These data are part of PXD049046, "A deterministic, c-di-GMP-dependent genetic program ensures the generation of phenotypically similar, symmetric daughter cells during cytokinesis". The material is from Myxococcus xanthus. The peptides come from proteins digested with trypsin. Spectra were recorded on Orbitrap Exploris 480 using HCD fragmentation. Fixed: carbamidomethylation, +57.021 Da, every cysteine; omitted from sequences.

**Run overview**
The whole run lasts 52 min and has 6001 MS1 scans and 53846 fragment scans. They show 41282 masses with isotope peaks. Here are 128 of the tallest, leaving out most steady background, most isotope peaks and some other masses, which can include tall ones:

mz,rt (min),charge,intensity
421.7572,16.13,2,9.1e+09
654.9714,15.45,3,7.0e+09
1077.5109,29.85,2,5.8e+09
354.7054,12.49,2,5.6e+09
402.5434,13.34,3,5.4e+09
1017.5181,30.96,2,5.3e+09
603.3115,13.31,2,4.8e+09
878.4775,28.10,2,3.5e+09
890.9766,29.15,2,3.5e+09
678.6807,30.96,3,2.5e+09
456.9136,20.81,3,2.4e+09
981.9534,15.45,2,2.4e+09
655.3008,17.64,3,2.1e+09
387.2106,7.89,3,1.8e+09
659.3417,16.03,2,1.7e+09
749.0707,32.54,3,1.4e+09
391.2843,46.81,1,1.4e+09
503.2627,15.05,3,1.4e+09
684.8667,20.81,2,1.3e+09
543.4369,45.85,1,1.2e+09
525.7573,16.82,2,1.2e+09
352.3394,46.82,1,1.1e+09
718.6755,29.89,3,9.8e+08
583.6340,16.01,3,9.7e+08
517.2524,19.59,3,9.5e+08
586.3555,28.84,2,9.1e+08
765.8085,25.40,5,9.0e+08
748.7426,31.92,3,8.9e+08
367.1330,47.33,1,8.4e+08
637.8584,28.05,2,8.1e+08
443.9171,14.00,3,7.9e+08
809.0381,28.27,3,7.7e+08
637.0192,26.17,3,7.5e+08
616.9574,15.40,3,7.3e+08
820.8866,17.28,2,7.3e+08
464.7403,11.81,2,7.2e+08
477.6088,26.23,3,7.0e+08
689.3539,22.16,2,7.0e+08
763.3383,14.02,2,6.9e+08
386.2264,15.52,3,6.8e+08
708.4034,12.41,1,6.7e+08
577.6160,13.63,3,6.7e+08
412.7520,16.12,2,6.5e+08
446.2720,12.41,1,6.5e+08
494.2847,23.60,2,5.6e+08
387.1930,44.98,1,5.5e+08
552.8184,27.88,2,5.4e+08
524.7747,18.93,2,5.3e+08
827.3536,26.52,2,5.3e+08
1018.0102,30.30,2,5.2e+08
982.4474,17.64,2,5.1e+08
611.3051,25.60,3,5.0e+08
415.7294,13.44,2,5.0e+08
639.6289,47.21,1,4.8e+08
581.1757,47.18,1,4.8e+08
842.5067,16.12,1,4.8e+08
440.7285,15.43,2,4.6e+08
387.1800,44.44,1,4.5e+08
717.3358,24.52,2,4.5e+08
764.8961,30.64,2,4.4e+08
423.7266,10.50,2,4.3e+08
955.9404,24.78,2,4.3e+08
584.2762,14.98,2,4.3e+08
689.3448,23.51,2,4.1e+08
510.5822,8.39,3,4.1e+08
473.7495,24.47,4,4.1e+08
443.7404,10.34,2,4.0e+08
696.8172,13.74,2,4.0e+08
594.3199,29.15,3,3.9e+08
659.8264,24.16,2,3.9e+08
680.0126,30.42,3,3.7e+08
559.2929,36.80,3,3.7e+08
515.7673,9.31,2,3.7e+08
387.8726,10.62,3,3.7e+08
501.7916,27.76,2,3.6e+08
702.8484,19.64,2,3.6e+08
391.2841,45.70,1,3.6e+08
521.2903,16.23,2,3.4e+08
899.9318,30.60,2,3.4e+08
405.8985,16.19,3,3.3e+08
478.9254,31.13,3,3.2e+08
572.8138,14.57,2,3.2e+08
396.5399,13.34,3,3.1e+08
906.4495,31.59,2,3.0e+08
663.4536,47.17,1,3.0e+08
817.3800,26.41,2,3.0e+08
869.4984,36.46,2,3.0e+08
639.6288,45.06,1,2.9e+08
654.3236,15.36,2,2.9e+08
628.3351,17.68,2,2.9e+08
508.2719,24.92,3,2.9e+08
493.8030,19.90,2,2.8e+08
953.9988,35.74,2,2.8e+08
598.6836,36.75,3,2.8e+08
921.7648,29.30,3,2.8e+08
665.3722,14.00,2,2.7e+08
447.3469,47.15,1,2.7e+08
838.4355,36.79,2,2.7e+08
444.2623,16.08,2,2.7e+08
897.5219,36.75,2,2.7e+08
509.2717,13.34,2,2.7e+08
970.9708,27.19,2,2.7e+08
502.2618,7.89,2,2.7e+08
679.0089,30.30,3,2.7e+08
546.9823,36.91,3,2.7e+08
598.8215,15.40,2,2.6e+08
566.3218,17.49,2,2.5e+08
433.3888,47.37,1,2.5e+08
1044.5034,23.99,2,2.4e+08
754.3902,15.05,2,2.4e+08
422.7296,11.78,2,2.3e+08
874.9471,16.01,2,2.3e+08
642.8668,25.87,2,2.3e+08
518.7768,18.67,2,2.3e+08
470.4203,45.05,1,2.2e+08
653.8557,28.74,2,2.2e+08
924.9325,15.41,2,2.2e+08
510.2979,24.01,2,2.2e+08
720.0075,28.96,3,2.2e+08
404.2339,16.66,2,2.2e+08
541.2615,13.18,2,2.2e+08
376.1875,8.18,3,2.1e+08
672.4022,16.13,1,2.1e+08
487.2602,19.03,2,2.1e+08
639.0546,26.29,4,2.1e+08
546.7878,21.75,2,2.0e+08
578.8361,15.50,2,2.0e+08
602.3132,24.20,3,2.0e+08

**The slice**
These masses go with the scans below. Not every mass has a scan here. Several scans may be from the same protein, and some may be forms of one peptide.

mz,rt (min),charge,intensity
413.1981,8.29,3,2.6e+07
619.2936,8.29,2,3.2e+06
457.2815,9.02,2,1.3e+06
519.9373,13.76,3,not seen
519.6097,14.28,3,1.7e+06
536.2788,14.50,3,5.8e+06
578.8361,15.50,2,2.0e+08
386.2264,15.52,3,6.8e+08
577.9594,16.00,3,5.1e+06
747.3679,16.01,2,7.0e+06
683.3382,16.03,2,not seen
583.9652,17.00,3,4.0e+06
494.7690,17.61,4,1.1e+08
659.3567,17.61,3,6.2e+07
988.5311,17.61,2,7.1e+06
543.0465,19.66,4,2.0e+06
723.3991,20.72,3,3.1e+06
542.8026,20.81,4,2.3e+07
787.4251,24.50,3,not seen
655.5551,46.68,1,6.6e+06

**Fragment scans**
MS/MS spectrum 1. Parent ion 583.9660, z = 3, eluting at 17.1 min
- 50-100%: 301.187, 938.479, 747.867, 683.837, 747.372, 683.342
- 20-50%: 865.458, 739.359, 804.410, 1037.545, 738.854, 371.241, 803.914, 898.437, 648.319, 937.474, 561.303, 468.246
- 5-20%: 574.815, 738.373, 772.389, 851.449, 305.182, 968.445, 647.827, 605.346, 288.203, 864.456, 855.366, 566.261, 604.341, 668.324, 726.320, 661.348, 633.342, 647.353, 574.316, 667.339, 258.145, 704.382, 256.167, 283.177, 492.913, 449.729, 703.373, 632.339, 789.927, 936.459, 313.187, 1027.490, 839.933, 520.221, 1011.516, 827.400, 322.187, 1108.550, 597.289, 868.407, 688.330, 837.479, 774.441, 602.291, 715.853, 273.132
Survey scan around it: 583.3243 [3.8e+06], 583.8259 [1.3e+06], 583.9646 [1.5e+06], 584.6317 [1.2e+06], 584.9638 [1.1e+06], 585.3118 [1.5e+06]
Explained peaks: 305.182 is y3 | 468.246 is y4 | 597.289 is y5 | 668.324 is y6 | 739.359 is y7 | 648.319 is y12^2 | 683.837 is y13^2 | 747.867 is y14^2 | 804.410 is y15^2 | 839.933 is y16^2 | 256.167 is b3 | 898.437 is b9 | 449.729 is b9^2 | 1011.516 is b10 | 738.854 is y14-H2O^2 | 313.187 is int AIQ
Proposed sequence: AAIQAGRDDLAAQ(deam)YASK, near certain
From: PspA/IM30 family protein (HNV28_16250, A0A7Y4HL97)

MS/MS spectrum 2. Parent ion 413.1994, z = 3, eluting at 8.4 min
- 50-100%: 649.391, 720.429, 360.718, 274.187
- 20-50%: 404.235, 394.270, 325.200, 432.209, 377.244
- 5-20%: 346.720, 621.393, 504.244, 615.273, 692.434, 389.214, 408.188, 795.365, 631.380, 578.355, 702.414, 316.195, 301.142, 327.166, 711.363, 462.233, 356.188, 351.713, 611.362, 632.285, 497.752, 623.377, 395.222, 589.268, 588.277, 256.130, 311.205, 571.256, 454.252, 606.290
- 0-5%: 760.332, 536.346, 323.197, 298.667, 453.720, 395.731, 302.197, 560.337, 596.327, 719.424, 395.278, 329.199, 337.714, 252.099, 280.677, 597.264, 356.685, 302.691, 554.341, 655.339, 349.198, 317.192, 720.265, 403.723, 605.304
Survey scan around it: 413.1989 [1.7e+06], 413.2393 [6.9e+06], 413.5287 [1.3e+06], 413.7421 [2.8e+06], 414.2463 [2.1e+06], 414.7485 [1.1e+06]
Explained peaks: 274.187 is y2 | 389.214 is y3 | 504.244 is y4 | 795.365 is y6 | 462.233 is y7^2 | 497.752 is y8^2 | 606.290 is b5 | 615.273 is y5-NH3 | 453.720 is y7-NH3^2 | 588.277 is b5-H2O | 589.268 is b5-NH3
Proposed sequence: ENAKYQDDVR, near certain
From: PspA/IM30 family protein (HNV28_16250, A0A7Y4HL97)

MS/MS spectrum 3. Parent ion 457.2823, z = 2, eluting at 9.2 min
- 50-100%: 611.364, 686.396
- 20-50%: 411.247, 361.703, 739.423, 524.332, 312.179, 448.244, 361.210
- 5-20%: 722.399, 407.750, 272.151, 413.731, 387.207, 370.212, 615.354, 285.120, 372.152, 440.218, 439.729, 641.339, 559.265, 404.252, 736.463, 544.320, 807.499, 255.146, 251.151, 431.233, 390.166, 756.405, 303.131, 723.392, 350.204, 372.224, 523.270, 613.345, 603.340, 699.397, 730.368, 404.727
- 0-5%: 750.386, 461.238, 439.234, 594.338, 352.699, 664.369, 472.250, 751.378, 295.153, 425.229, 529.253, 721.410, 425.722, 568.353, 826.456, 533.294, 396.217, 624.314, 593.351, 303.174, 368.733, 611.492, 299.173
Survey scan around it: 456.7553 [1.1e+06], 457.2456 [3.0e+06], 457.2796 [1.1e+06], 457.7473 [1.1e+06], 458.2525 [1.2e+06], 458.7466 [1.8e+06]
Explained peaks: 303.174 is y3 | 431.233 is y4 | 544.320 is y5 | 615.354 is y6 | 686.396 is y7 | 407.750 is y8^2
Proposed sequence: VKAAIQAGR, very likely
From: PspA/IM30 family protein (HNV28_16250, A0A7Y4HL97)

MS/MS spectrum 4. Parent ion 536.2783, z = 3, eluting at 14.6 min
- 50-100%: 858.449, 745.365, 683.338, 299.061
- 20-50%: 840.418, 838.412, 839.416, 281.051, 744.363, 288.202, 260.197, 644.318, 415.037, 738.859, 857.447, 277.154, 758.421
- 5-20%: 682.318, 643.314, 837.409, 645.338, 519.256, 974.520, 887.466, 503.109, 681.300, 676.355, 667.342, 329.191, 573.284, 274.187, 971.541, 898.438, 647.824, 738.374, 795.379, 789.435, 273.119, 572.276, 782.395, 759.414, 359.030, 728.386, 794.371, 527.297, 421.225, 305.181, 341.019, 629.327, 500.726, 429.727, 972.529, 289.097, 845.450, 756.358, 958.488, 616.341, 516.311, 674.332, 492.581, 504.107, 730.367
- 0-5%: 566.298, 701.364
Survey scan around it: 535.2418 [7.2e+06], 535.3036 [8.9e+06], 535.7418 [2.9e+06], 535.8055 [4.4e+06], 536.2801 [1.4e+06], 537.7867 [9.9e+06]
Explained peaks: 305.181 is y3 | 667.342 is y6 | 738.374 is y7 | 647.824 is y12^2 | 683.338 is y13^2 | 756.358 is b7 | 674.332 is y13-H2O^2 | 738.859 is y14-NH3^2 | 643.314 is b12-NH3^2
Proposed sequence: IQAGRDDLAAQYASK, toss-up
From: PspA/IM30 family protein (HNV28_16250, A0A7Y4HL97), if the peptide is right

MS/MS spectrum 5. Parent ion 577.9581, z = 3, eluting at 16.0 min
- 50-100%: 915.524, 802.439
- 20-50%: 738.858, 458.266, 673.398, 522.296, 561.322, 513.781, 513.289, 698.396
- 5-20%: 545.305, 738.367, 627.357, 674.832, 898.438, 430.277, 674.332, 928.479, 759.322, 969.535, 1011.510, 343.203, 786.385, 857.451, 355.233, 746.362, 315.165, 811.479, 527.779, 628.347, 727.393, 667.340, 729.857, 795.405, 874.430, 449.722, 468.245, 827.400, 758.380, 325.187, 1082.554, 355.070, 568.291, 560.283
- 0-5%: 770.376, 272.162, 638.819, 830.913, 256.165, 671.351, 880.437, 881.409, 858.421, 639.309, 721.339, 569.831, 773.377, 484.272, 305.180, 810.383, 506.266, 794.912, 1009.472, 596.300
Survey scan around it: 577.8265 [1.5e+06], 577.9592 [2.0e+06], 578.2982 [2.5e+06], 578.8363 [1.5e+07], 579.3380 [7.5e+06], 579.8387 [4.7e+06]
Explained peaks: 305.180 is y3 | 468.245 is y4 | 721.339 is y7 | 639.309 is y12^2 | 674.832 is y13^2 | 738.858 is y14^2 | 795.405 is y15^2 | 830.913 is y16^2 | 256.165 is b3 | 898.438 is b9 | 449.722 is b9^2 | 1011.510 is b10 | 506.266 is b10^2 | 1082.554 is b11 | 729.857 is y14-H2O^2 | 786.385 is y15-H2O^2 | 880.437 is b9-H2O | 881.409 is b9-NH3 | 568.291 is b12-H2O^2
Proposed sequence: AAIQAGRDDLAAQ(-nh3)YASK, long shot
From: PspA/IM30 family protein (HNV28_16250, A0A7Y4HL97), if the peptide is right

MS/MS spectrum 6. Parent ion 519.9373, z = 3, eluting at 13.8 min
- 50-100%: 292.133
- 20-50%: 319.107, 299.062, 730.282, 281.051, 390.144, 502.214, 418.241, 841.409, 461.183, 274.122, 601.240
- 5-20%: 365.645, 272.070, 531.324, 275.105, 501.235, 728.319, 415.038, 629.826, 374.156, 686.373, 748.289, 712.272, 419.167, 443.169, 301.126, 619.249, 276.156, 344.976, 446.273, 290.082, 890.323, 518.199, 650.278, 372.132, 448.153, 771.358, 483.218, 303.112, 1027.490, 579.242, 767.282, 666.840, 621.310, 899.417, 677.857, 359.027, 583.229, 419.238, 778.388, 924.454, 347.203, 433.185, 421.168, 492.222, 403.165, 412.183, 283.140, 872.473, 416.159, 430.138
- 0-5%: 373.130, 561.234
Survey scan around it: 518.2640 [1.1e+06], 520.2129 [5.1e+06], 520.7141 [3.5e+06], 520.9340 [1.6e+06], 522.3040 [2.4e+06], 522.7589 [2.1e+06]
Explained peaks: 347.203 is y3 | 418.241 is y4 | 531.324 is y5 | 629.826 is y11^2 | 686.373 is y12^2 | 771.358 is b7 | 899.417 is b8 | 1027.490 is b9 | 621.310 is y11-NH3^2 | 677.857 is y12-NH3^2
Proposed sequence: DALARN(deam)EQQLATAR, very likely
From: PspA/IM30 family protein (HNV28_16250, A0A7Y4HL97)

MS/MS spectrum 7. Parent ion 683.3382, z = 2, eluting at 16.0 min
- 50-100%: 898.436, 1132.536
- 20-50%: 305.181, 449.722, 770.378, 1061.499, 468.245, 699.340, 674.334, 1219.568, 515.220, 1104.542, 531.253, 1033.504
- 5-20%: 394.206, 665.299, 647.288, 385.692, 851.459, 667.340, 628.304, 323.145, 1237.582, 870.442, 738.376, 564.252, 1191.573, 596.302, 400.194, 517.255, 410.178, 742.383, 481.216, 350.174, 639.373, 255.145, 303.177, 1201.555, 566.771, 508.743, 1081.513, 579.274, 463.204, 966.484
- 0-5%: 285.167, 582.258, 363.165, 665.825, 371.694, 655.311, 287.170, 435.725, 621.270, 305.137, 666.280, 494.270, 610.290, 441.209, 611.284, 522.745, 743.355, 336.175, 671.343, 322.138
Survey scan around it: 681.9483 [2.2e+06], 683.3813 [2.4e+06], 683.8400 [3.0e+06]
Explained peaks: 305.181 is y3 | 468.245 is y4 | 596.302 is y5 | 667.340 is y6 | 738.376 is y7 | 851.459 is y8 | 966.484 is y9 | 1081.513 is y10 | 285.167 is b3 | 400.194 is b4 | 515.220 is b5 | 628.304 is b6 | 699.340 is b7 | 350.174 is b7^2 | 770.378 is b8 | 385.692 is b8^2 | 898.436 is b9 | 449.722 is b9^2 | 1061.499 is b10 | 531.253 is b10^2 | 1132.536 is b11 | 566.771 is b11^2 | 1219.568 is b12 | 610.290 is b12^2 | 287.170 is y3-H2O | 579.274 is y5-NH3 | 441.209 is b9-NH3^2 | 522.745 is b10-NH3^2 | 1201.555 is b12-H2O | 671.343 is a7 | 742.383 is a8 | 870.442 is a9 | 1033.504 is a10 | 1104.542 is a11 | 1191.573 is a12 | 674.334 is p-H2O^2 | 322.138 is int YAS | 363.165 is int AQY
Proposed sequence: AGRDDLAAQYASK, near certain
From: PspA/IM30 family protein (HNV28_16250, A0A7Y4HL97)

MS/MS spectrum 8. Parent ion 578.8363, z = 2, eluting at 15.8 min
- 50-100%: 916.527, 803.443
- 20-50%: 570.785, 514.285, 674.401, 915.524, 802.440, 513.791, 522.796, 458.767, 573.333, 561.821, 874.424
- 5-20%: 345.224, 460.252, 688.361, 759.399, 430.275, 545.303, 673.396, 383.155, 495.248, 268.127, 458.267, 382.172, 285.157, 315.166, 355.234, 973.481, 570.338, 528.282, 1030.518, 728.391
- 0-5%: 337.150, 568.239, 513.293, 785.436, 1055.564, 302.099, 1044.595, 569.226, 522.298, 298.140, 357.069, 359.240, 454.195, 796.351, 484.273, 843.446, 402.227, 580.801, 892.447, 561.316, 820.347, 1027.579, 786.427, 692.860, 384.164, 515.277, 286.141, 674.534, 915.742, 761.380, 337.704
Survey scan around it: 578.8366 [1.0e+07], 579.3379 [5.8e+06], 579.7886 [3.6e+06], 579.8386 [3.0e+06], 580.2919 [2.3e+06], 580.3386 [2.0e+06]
Explained peaks: 359.240 is y3 | 430.275 is y4 | 545.303 is y5 | 673.396 is y6 | 802.440 is y7 | 915.524 is y8 | 458.267 is y8^2 | 522.298 is y9^2 | 355.234 is b3 | 484.273 is b4 | 528.282 is y5-NH3 | 513.293 is y9-H2O^2 | 315.166 is int KDA
Proposed sequence: LQIEKDALAR, near certain
From: PspA/IM30 family protein (HNV28_16250, A0A7Y4HL97)

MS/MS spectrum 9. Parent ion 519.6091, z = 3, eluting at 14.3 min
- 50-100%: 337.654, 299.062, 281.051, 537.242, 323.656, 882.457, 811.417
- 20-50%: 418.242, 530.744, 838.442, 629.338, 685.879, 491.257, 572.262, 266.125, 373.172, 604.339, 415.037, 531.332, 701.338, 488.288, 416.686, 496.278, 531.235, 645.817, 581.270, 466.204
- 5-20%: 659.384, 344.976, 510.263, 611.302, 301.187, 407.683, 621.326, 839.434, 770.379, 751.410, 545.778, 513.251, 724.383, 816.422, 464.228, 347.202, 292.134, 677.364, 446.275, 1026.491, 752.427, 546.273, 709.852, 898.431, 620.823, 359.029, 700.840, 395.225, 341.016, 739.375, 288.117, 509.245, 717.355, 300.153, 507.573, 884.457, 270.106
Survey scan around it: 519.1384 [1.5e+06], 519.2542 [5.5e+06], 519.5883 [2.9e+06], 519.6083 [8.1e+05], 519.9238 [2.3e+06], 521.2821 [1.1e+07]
Compared with scan 6, the neutral mass is about 0.98 Da lighter. Recurring here: scan 6's y3, y4 and y5. Moved by the same mass, divided by the ion's charge: that scan's b7 to 770.379, b8 to 898.431, b9 to 1026.491, y11^2 to 629.338, y12^2 to 685.879.
Explained peaks: 347.202 is y3 | 418.242 is y4 | 531.332 is y5 | 659.384 is y6 | 629.338 is y11^2 | 685.879 is y12^2 | 300.153 is b3 | 770.379 is b7 | 898.431 is b8 | 1026.491 is b9 | 620.823 is y11-NH3^2 | 677.364 is y12-NH3^2 | 510.263 is b5-NH3 | 621.326 is y11-NH3^2 isotope
Proposed sequence: DALARNEQQLATAR, near certain
From: PspA/IM30 family protein (HNV28_16250, A0A7Y4HL97)
Probably co-isolated: HQAEAHASIDTFTK (3+, m/z 519.26): 266.125 is b2 | 466.204 is b4 | 496.278 is y4 | 537.242 is b5 | 611.302 is y5 | 724.383 is y6 | 811.417 is y7 | 882.457 is y8

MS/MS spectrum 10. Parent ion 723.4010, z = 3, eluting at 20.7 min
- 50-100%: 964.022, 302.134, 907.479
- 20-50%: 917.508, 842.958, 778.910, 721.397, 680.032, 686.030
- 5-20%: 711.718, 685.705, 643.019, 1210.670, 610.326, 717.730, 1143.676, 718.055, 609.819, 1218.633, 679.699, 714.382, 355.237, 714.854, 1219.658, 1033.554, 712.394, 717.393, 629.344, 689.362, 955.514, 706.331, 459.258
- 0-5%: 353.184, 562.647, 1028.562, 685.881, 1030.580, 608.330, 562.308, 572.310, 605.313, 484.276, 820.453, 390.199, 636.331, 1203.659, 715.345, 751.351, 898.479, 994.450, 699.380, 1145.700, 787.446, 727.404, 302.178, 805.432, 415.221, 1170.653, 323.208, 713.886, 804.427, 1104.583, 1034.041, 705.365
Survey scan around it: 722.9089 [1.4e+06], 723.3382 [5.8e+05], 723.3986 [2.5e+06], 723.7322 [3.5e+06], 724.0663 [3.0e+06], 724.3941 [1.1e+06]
Relative to scan 8, this peptide measures about 1011.52 Da heavier. Shared peaks include that scan's b3 and b4. Shifted by that mass, divided by the ion's charge: scan 8's y8^2 to 964.022 (y17^2 here).
Explained peaks: 787.446 is y7 | 685.881 is y12^2 | 721.397 is y13^2 | 778.910 is y14^2 | 842.958 is y15^2 | 907.479 is y16^2 | 964.022 is y17^2 | 643.019 is y17^3 | 685.705 is y18^3 | 355.237 is b3 | 484.276 is b4 | 727.404 is b6 | 898.479 is y8-H2O | 712.394 is y13-H2O^2 | 955.514 is y17-NH3^2 | 717.393 is p-H2O^3 | 717.730 is p-H2O^3 isotope
Proposed sequence: LQIEKDALARNEQQLATAR, very likely
From: PspA/IM30 family protein (HNV28_16250, A0A7Y4HL97)

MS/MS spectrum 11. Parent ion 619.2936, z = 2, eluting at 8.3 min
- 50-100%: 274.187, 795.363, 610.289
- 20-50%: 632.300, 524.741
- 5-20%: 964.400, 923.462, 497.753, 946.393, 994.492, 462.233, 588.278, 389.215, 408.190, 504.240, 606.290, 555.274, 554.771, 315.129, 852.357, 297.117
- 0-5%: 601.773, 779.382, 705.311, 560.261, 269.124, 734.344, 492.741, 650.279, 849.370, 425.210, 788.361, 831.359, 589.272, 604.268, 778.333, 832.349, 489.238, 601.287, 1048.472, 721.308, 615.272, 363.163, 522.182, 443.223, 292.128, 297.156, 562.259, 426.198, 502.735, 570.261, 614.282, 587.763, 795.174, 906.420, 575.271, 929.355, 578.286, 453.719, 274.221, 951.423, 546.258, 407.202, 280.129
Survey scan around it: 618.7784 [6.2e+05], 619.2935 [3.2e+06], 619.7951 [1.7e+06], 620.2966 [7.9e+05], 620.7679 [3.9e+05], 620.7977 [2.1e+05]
Same neutral mass as scan 2, in a different charge state and at about the same time. Shared peaks include that scan's b5, y2, y3, y4, y6, y7^2 and y8^2.
Explained peaks: 274.187 is y2 | 389.215 is y3 | 504.240 is y4 | 632.300 is y5 | 795.363 is y6 | 923.462 is y7 | 462.233 is y7^2 | 994.492 is y8 | 497.753 is y8^2 | 554.771 is y9^2 | 315.129 is b3 | 443.223 is b4 | 606.290 is b5 | 734.344 is b6 | 849.370 is b7 | 964.400 is b8 | 614.282 is y5-H2O | 615.272 is y5-NH3 | 778.333 is y6-NH3 | 906.420 is y7-NH3 | 453.719 is y7-NH3^2 | 489.238 is y8-NH3^2 | 546.258 is y9-NH3^2 | 297.117 is b3-H2O | 425.210 is b4-H2O | 426.198 is b4-NH3 | 588.278 is b5-H2O | 589.272 is b5-NH3 | 831.359 is b7-H2O | 832.349 is b7-NH3 | 946.393 is b8-H2O | 610.289 is p-H2O^2 | 292.128 is int YQ | 522.182 is int YQDD | 555.274 is y9^2 isotope
Proposed sequence: ENAKYQDDVR, near certain
From: PspA/IM30 family protein (HNV28_16250, A0A7Y4HL97)

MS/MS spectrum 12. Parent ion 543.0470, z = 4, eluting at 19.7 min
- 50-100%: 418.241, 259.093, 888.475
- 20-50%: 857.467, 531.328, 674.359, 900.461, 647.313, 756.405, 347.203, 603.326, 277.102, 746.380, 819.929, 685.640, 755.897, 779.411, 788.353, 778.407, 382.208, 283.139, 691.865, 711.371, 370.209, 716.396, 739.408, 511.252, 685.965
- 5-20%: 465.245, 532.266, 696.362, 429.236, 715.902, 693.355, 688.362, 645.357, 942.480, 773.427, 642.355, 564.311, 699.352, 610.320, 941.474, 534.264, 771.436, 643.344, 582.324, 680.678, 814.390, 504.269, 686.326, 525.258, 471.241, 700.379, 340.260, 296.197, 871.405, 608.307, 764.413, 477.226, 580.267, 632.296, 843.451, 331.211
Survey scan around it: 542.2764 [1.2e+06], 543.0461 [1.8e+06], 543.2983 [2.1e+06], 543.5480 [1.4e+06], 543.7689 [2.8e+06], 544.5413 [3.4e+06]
Compared with scan 10, the neutral mass is about 0.98 Da heavier. Moved by the same mass, divided by the ion's charge: scan 10's y14^2 to 779.411, y15^2 to 843.451, y17^3 to 643.344.
Explained peaks: 347.203 is y3 | 418.241 is y4 | 531.328 is y5 | 779.411 is y14^2 | 843.451 is y15^2 | 643.344 is y17^3 | 691.865 is b12^2 | 755.897 is b13^2 | 504.269 is b13^3 | 819.929 is b14^2 | 642.355 is y6-NH3 | 370.209 is int QQL | 756.405 is b13^2 isotope
Proposed sequence: LQIEKDALARN(deam)EQQLATAR, likely
From: PspA/IM30 family protein (HNV28_16250, A0A7Y4HL97), if the peptide is right

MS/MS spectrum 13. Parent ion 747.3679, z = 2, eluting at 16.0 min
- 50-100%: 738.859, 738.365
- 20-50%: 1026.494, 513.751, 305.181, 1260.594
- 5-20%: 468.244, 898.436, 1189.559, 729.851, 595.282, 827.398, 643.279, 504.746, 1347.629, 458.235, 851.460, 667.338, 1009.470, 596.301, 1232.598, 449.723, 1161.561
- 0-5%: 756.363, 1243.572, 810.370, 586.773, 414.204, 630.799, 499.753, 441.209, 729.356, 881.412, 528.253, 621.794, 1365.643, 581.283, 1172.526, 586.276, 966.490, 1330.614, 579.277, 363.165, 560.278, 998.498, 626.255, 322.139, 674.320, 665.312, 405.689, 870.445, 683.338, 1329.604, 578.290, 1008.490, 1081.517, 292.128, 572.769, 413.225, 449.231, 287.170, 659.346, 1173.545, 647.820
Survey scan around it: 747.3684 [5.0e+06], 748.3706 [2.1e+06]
Against scan 7, the neutral mass is about 128.06 Da heavier. Recurring here: that scan's y3, y4, y5, y6, y8, y9 and y10. Shifted by that mass: that scan's b3 to 413.225 (b4 here), b4 to 528.253 (b5 here), b5 to 643.279 (b6 here), b6 to 756.363 (b7 here), b7 to 827.398 (b8 here).
Explained peaks: 305.181 is y3 | 468.244 is y4 | 596.301 is y5 | 667.338 is y6 | 851.460 is y8 | 966.490 is y9 | 1081.517 is y10 | 647.820 is y12^2 | 683.338 is y13^2 | 413.225 is b4 | 528.253 is b5 | 643.279 is b6 | 756.363 is b7 | 827.398 is b8 | 414.204 is b8^2 | 898.436 is b9 | 449.723 is b9^2 | 1026.494 is b10 | 513.751 is b10^2 | 1189.559 is b11 | 595.282 is b11^2 | 1260.594 is b12 | 630.799 is b12^2 | 1347.629 is b13 | 674.320 is b13^2 | 287.170 is y3-H2O | 578.290 is y5-H2O | 579.277 is y5-NH3 | 626.255 is b6-NH3 | 810.370 is b8-NH3 | 405.689 is b8-NH3^2 | 881.412 is b9-NH3 | 441.209 is b9-NH3^2 | 1008.490 is b10-H2O | 1009.470 is b10-NH3 | 504.746 is b10-H2O^2 | 1172.526 is b11-NH3 | 586.276 is b11-H2O^2 | 586.773 is b11-NH3^2 | 1243.572 is b12-NH3 | 621.794 is b12-H2O^2 | 1329.604 is b13-H2O | 1330.614 is b13-NH3 | 665.312 is b13-H2O^2 | 870.445 is a9 | 998.498 is a10 | 1161.561 is a11 | 1232.598 is a12 | 738.859 is p-NH3^2 | 292.128 is int QY | 322.139 is int YAS | 363.165 is int AQY
Proposed sequence: QAGRDDLAAQYASK, near certain
From: PspA/IM30 family protein (HNV28_16250, A0A7Y4HL97)

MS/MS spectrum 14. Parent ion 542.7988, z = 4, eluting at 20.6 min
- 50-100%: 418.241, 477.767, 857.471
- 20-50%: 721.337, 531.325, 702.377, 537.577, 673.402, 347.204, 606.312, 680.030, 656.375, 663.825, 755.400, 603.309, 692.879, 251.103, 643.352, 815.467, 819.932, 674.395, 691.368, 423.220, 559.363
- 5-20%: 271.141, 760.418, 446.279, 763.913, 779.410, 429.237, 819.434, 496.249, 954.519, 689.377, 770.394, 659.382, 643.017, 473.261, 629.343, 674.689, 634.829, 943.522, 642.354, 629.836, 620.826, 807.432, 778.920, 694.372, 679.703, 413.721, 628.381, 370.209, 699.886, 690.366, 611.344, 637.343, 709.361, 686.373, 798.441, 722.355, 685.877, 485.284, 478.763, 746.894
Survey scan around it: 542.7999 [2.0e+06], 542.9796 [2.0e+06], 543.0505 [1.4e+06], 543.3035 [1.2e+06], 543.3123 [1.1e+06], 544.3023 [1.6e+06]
Same neutral mass as scan 10, in a different charge state and at about the same time. Shared peaks include scan 10's y12^2, y14^2 and y17^3.
Explained peaks: 347.204 is y3 | 418.241 is y4 | 531.325 is y5 | 659.382 is y6 | 629.343 is y11^2 | 685.877 is y12^2 | 778.920 is y14^2 | 643.017 is y17^3 | 798.441 is b7 | 691.368 is b12^2 | 755.400 is b13^2 | 819.434 is b14^2 | 642.354 is y6-NH3 | 620.826 is y11-NH3^2 | 770.394 is y14-NH3^2 | 746.894 is b13-NH3^2 | 370.209 is int QQL | 643.352 is y17^3 isotope | 686.373 is y12^2 isotope | 819.932 is b14^2 isotope
Proposed sequence: LQIEKDALARNEQQLATAR, near certain
From: PspA/IM30 family protein (HNV28_16250, A0A7Y4HL97)
Probably co-isolated: KAVFLNPPASQVEVK (3+, m/z 542.98): 446.279 is b4 | 559.363 is b5 | 673.402 is b6 | 760.418 is y7 | 857.471 is y8 | 954.519 is y9

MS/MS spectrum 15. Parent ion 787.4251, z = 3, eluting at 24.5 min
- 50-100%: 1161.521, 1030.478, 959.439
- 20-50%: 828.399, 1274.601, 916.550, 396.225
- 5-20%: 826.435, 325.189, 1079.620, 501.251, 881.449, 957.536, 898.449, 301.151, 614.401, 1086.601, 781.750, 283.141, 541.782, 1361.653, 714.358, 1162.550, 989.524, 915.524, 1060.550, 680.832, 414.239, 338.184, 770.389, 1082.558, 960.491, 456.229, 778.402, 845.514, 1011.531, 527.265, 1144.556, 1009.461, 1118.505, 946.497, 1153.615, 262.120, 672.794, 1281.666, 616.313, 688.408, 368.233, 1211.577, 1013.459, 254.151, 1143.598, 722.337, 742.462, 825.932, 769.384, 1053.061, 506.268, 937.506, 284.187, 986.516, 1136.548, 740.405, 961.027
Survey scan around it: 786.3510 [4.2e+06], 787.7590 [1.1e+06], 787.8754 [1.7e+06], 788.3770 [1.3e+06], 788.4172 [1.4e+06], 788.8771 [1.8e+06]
Compared with scan 1, this peptide measures about 610.38 Da heavier. Recurring here: that scan's b9 and b10. Moved by the same mass, divided by the ion's charge: that scan's y14^2 to 1053.061 (y19^2 here).
Explained peaks: 845.514 is y7 | 916.550 is y8 | 1079.620 is y9 | 1053.061 is y19^2 | 898.449 is b9 | 1011.531 is b10 | 506.268 is b10^2 | 1082.558 is b11 | 541.782 is b11^2 | 1153.615 is b12 | 1281.666 is b13 | 986.516 is b19^2 | 714.358 is b14-NH3^2 | 781.750 is p-NH3^3
Proposed sequence: AAIQAGRDDLAAQYASKLQIEK, very likely
From: PspA/IM30 family protein (HNV28_16250, A0A7Y4HL97)
Probably co-isolated: AAASLMAMNNVYYR (2+, m/z 787.88): 301.151 is b4 | 338.184 is y2 | 414.239 is b5 | 501.251 is y3 | 616.313 is b7 | 1030.478 is y8 | 1161.521 is y9

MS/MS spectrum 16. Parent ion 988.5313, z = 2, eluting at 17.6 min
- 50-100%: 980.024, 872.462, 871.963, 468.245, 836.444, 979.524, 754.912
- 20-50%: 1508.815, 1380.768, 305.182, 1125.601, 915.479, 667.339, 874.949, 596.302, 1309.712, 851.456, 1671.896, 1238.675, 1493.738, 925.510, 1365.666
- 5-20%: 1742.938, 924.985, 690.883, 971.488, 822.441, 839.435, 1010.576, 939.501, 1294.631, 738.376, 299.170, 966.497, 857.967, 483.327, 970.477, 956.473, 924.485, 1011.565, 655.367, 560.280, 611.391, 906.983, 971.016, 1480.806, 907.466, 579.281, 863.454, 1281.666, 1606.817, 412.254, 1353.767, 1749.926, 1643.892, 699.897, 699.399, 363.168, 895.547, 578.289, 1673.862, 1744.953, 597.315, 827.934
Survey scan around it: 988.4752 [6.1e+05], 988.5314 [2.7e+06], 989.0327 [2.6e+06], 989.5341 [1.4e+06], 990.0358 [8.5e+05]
Against scan 13, this peptide measures about 482.33 Da heavier. The peaks in common include scan 13's y3, y4, y5, y6, y8 and y9. Shifted by that mass: scan 13's b4 to 895.547 (b9 here), b5 to 1010.576 (b10 here), b6 to 1125.601 (b11 here), b7 to 1238.675 (b12 here), b8 to 1309.712 (b13 here).
Explained peaks: 305.182 is y3 | 468.245 is y4 | 596.302 is y5 | 667.339 is y6 | 738.376 is y7 | 851.456 is y8 | 966.497 is y9 | 1294.631 is y12 | 1365.666 is y13 | 1493.738 is y14 | 1606.817 is y15 | 839.435 is y16^2 | 874.949 is y17^2 | 483.327 is b5 | 611.391 is b6 | 895.547 is b9 | 1010.576 is b10 | 1125.601 is b11 | 1238.675 is b12 | 1309.712 is b13 | 655.367 is b13^2 | 1380.768 is b14 | 690.883 is b14^2 | 1508.815 is b15 | 754.912 is b15^2 | 1671.896 is b16 | 836.444 is b16^2 | 1742.938 is b17 | 871.963 is b17^2 | 915.479 is b18^2 | 578.289 is y5-H2O | 579.281 is y5-NH3 | 827.934 is b16-NH3^2 | 863.454 is b17-NH3^2 | 1643.892 is a16 | 979.524 is p-H2O^2 | 980.024 is p-NH3^2 | 363.168 is int AQY | 872.462 is b17^2 isotope
Proposed sequence: VKAAIQAGRDDLAAQYASK, near certain
From: PspA/IM30 family protein (HNV28_16250, A0A7Y4HL97)

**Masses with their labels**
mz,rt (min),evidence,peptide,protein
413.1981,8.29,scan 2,ENAKYQDDVR,PspA/IM30 family protein (A0A7Y4HL97)
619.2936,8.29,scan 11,ENAKYQDDVR,PspA/IM30 family protein (A0A7Y4HL97)
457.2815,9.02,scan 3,VKAAIQAGR,PspA/IM30 family protein (A0A7Y4HL97)
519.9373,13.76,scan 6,DALARN(deam)EQQLATAR,PspA/IM30 family protein (A0A7Y4HL97)
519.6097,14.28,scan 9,DALARNEQQLATAR,PspA/IM30 family protein (A0A7Y4HL97)
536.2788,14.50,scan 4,IQAGRDDLAAQYASK (uncertain),"PspA/IM30 family protein (A0A7Y4HL97), if the peptide is right"
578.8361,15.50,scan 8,LQIEKDALAR,PspA/IM30 family protein (A0A7Y4HL97)
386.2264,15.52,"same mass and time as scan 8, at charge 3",LQIEKDALAR,PspA/IM30 family protein (A0A7Y4HL97)
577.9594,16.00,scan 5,AAIQAGRDDLAAQ(-nh3)YASK (only a guess),"PspA/IM30 family protein (A0A7Y4HL97), if the peptide is right"
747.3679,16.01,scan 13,QAGRDDLAAQYASK,PspA/IM30 family protein (A0A7Y4HL97)
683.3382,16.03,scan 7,AGRDDLAAQYASK,PspA/IM30 family protein (A0A7Y4HL97)
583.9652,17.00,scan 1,AAIQAGRDDLAAQ(deam)YASK,PspA/IM30 family protein (A0A7Y4HL97)
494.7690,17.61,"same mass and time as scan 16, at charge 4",VKAAIQAGRDDLAAQYASK,PspA/IM30 family protein (A0A7Y4HL97)
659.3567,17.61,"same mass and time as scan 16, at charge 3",VKAAIQAGRDDLAAQYASK,PspA/IM30 family protein (A0A7Y4HL97)
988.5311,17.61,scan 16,VKAAIQAGRDDLAAQYASK,PspA/IM30 family protein (A0A7Y4HL97)
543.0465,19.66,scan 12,LQIEKDALARN(deam)EQQLATAR (uncertain),"PspA/IM30 family protein (A0A7Y4HL97), if the peptide is right"
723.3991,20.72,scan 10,LQIEKDALARNEQQLATAR,PspA/IM30 family protein (A0A7Y4HL97)
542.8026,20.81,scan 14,LQIEKDALARNEQQLATAR,PspA/IM30 family protein (A0A7Y4HL97)
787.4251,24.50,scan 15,AAIQAGRDDLAAQYASKLQIEK,PspA/IM30 family protein (A0A7Y4HL97)
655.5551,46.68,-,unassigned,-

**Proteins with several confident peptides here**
- Scans 1, 2, 3, 6, 7, 8, 9, 10, 11, 13, 14, 15 and 16: 10 peptides of PspA/IM30 family protein (HNV28_16250, A0A7Y4HL97). These scans cover residues 58-67 and 73-110 of its 245 residues. Scans 4, 5 and 12 may belong here too.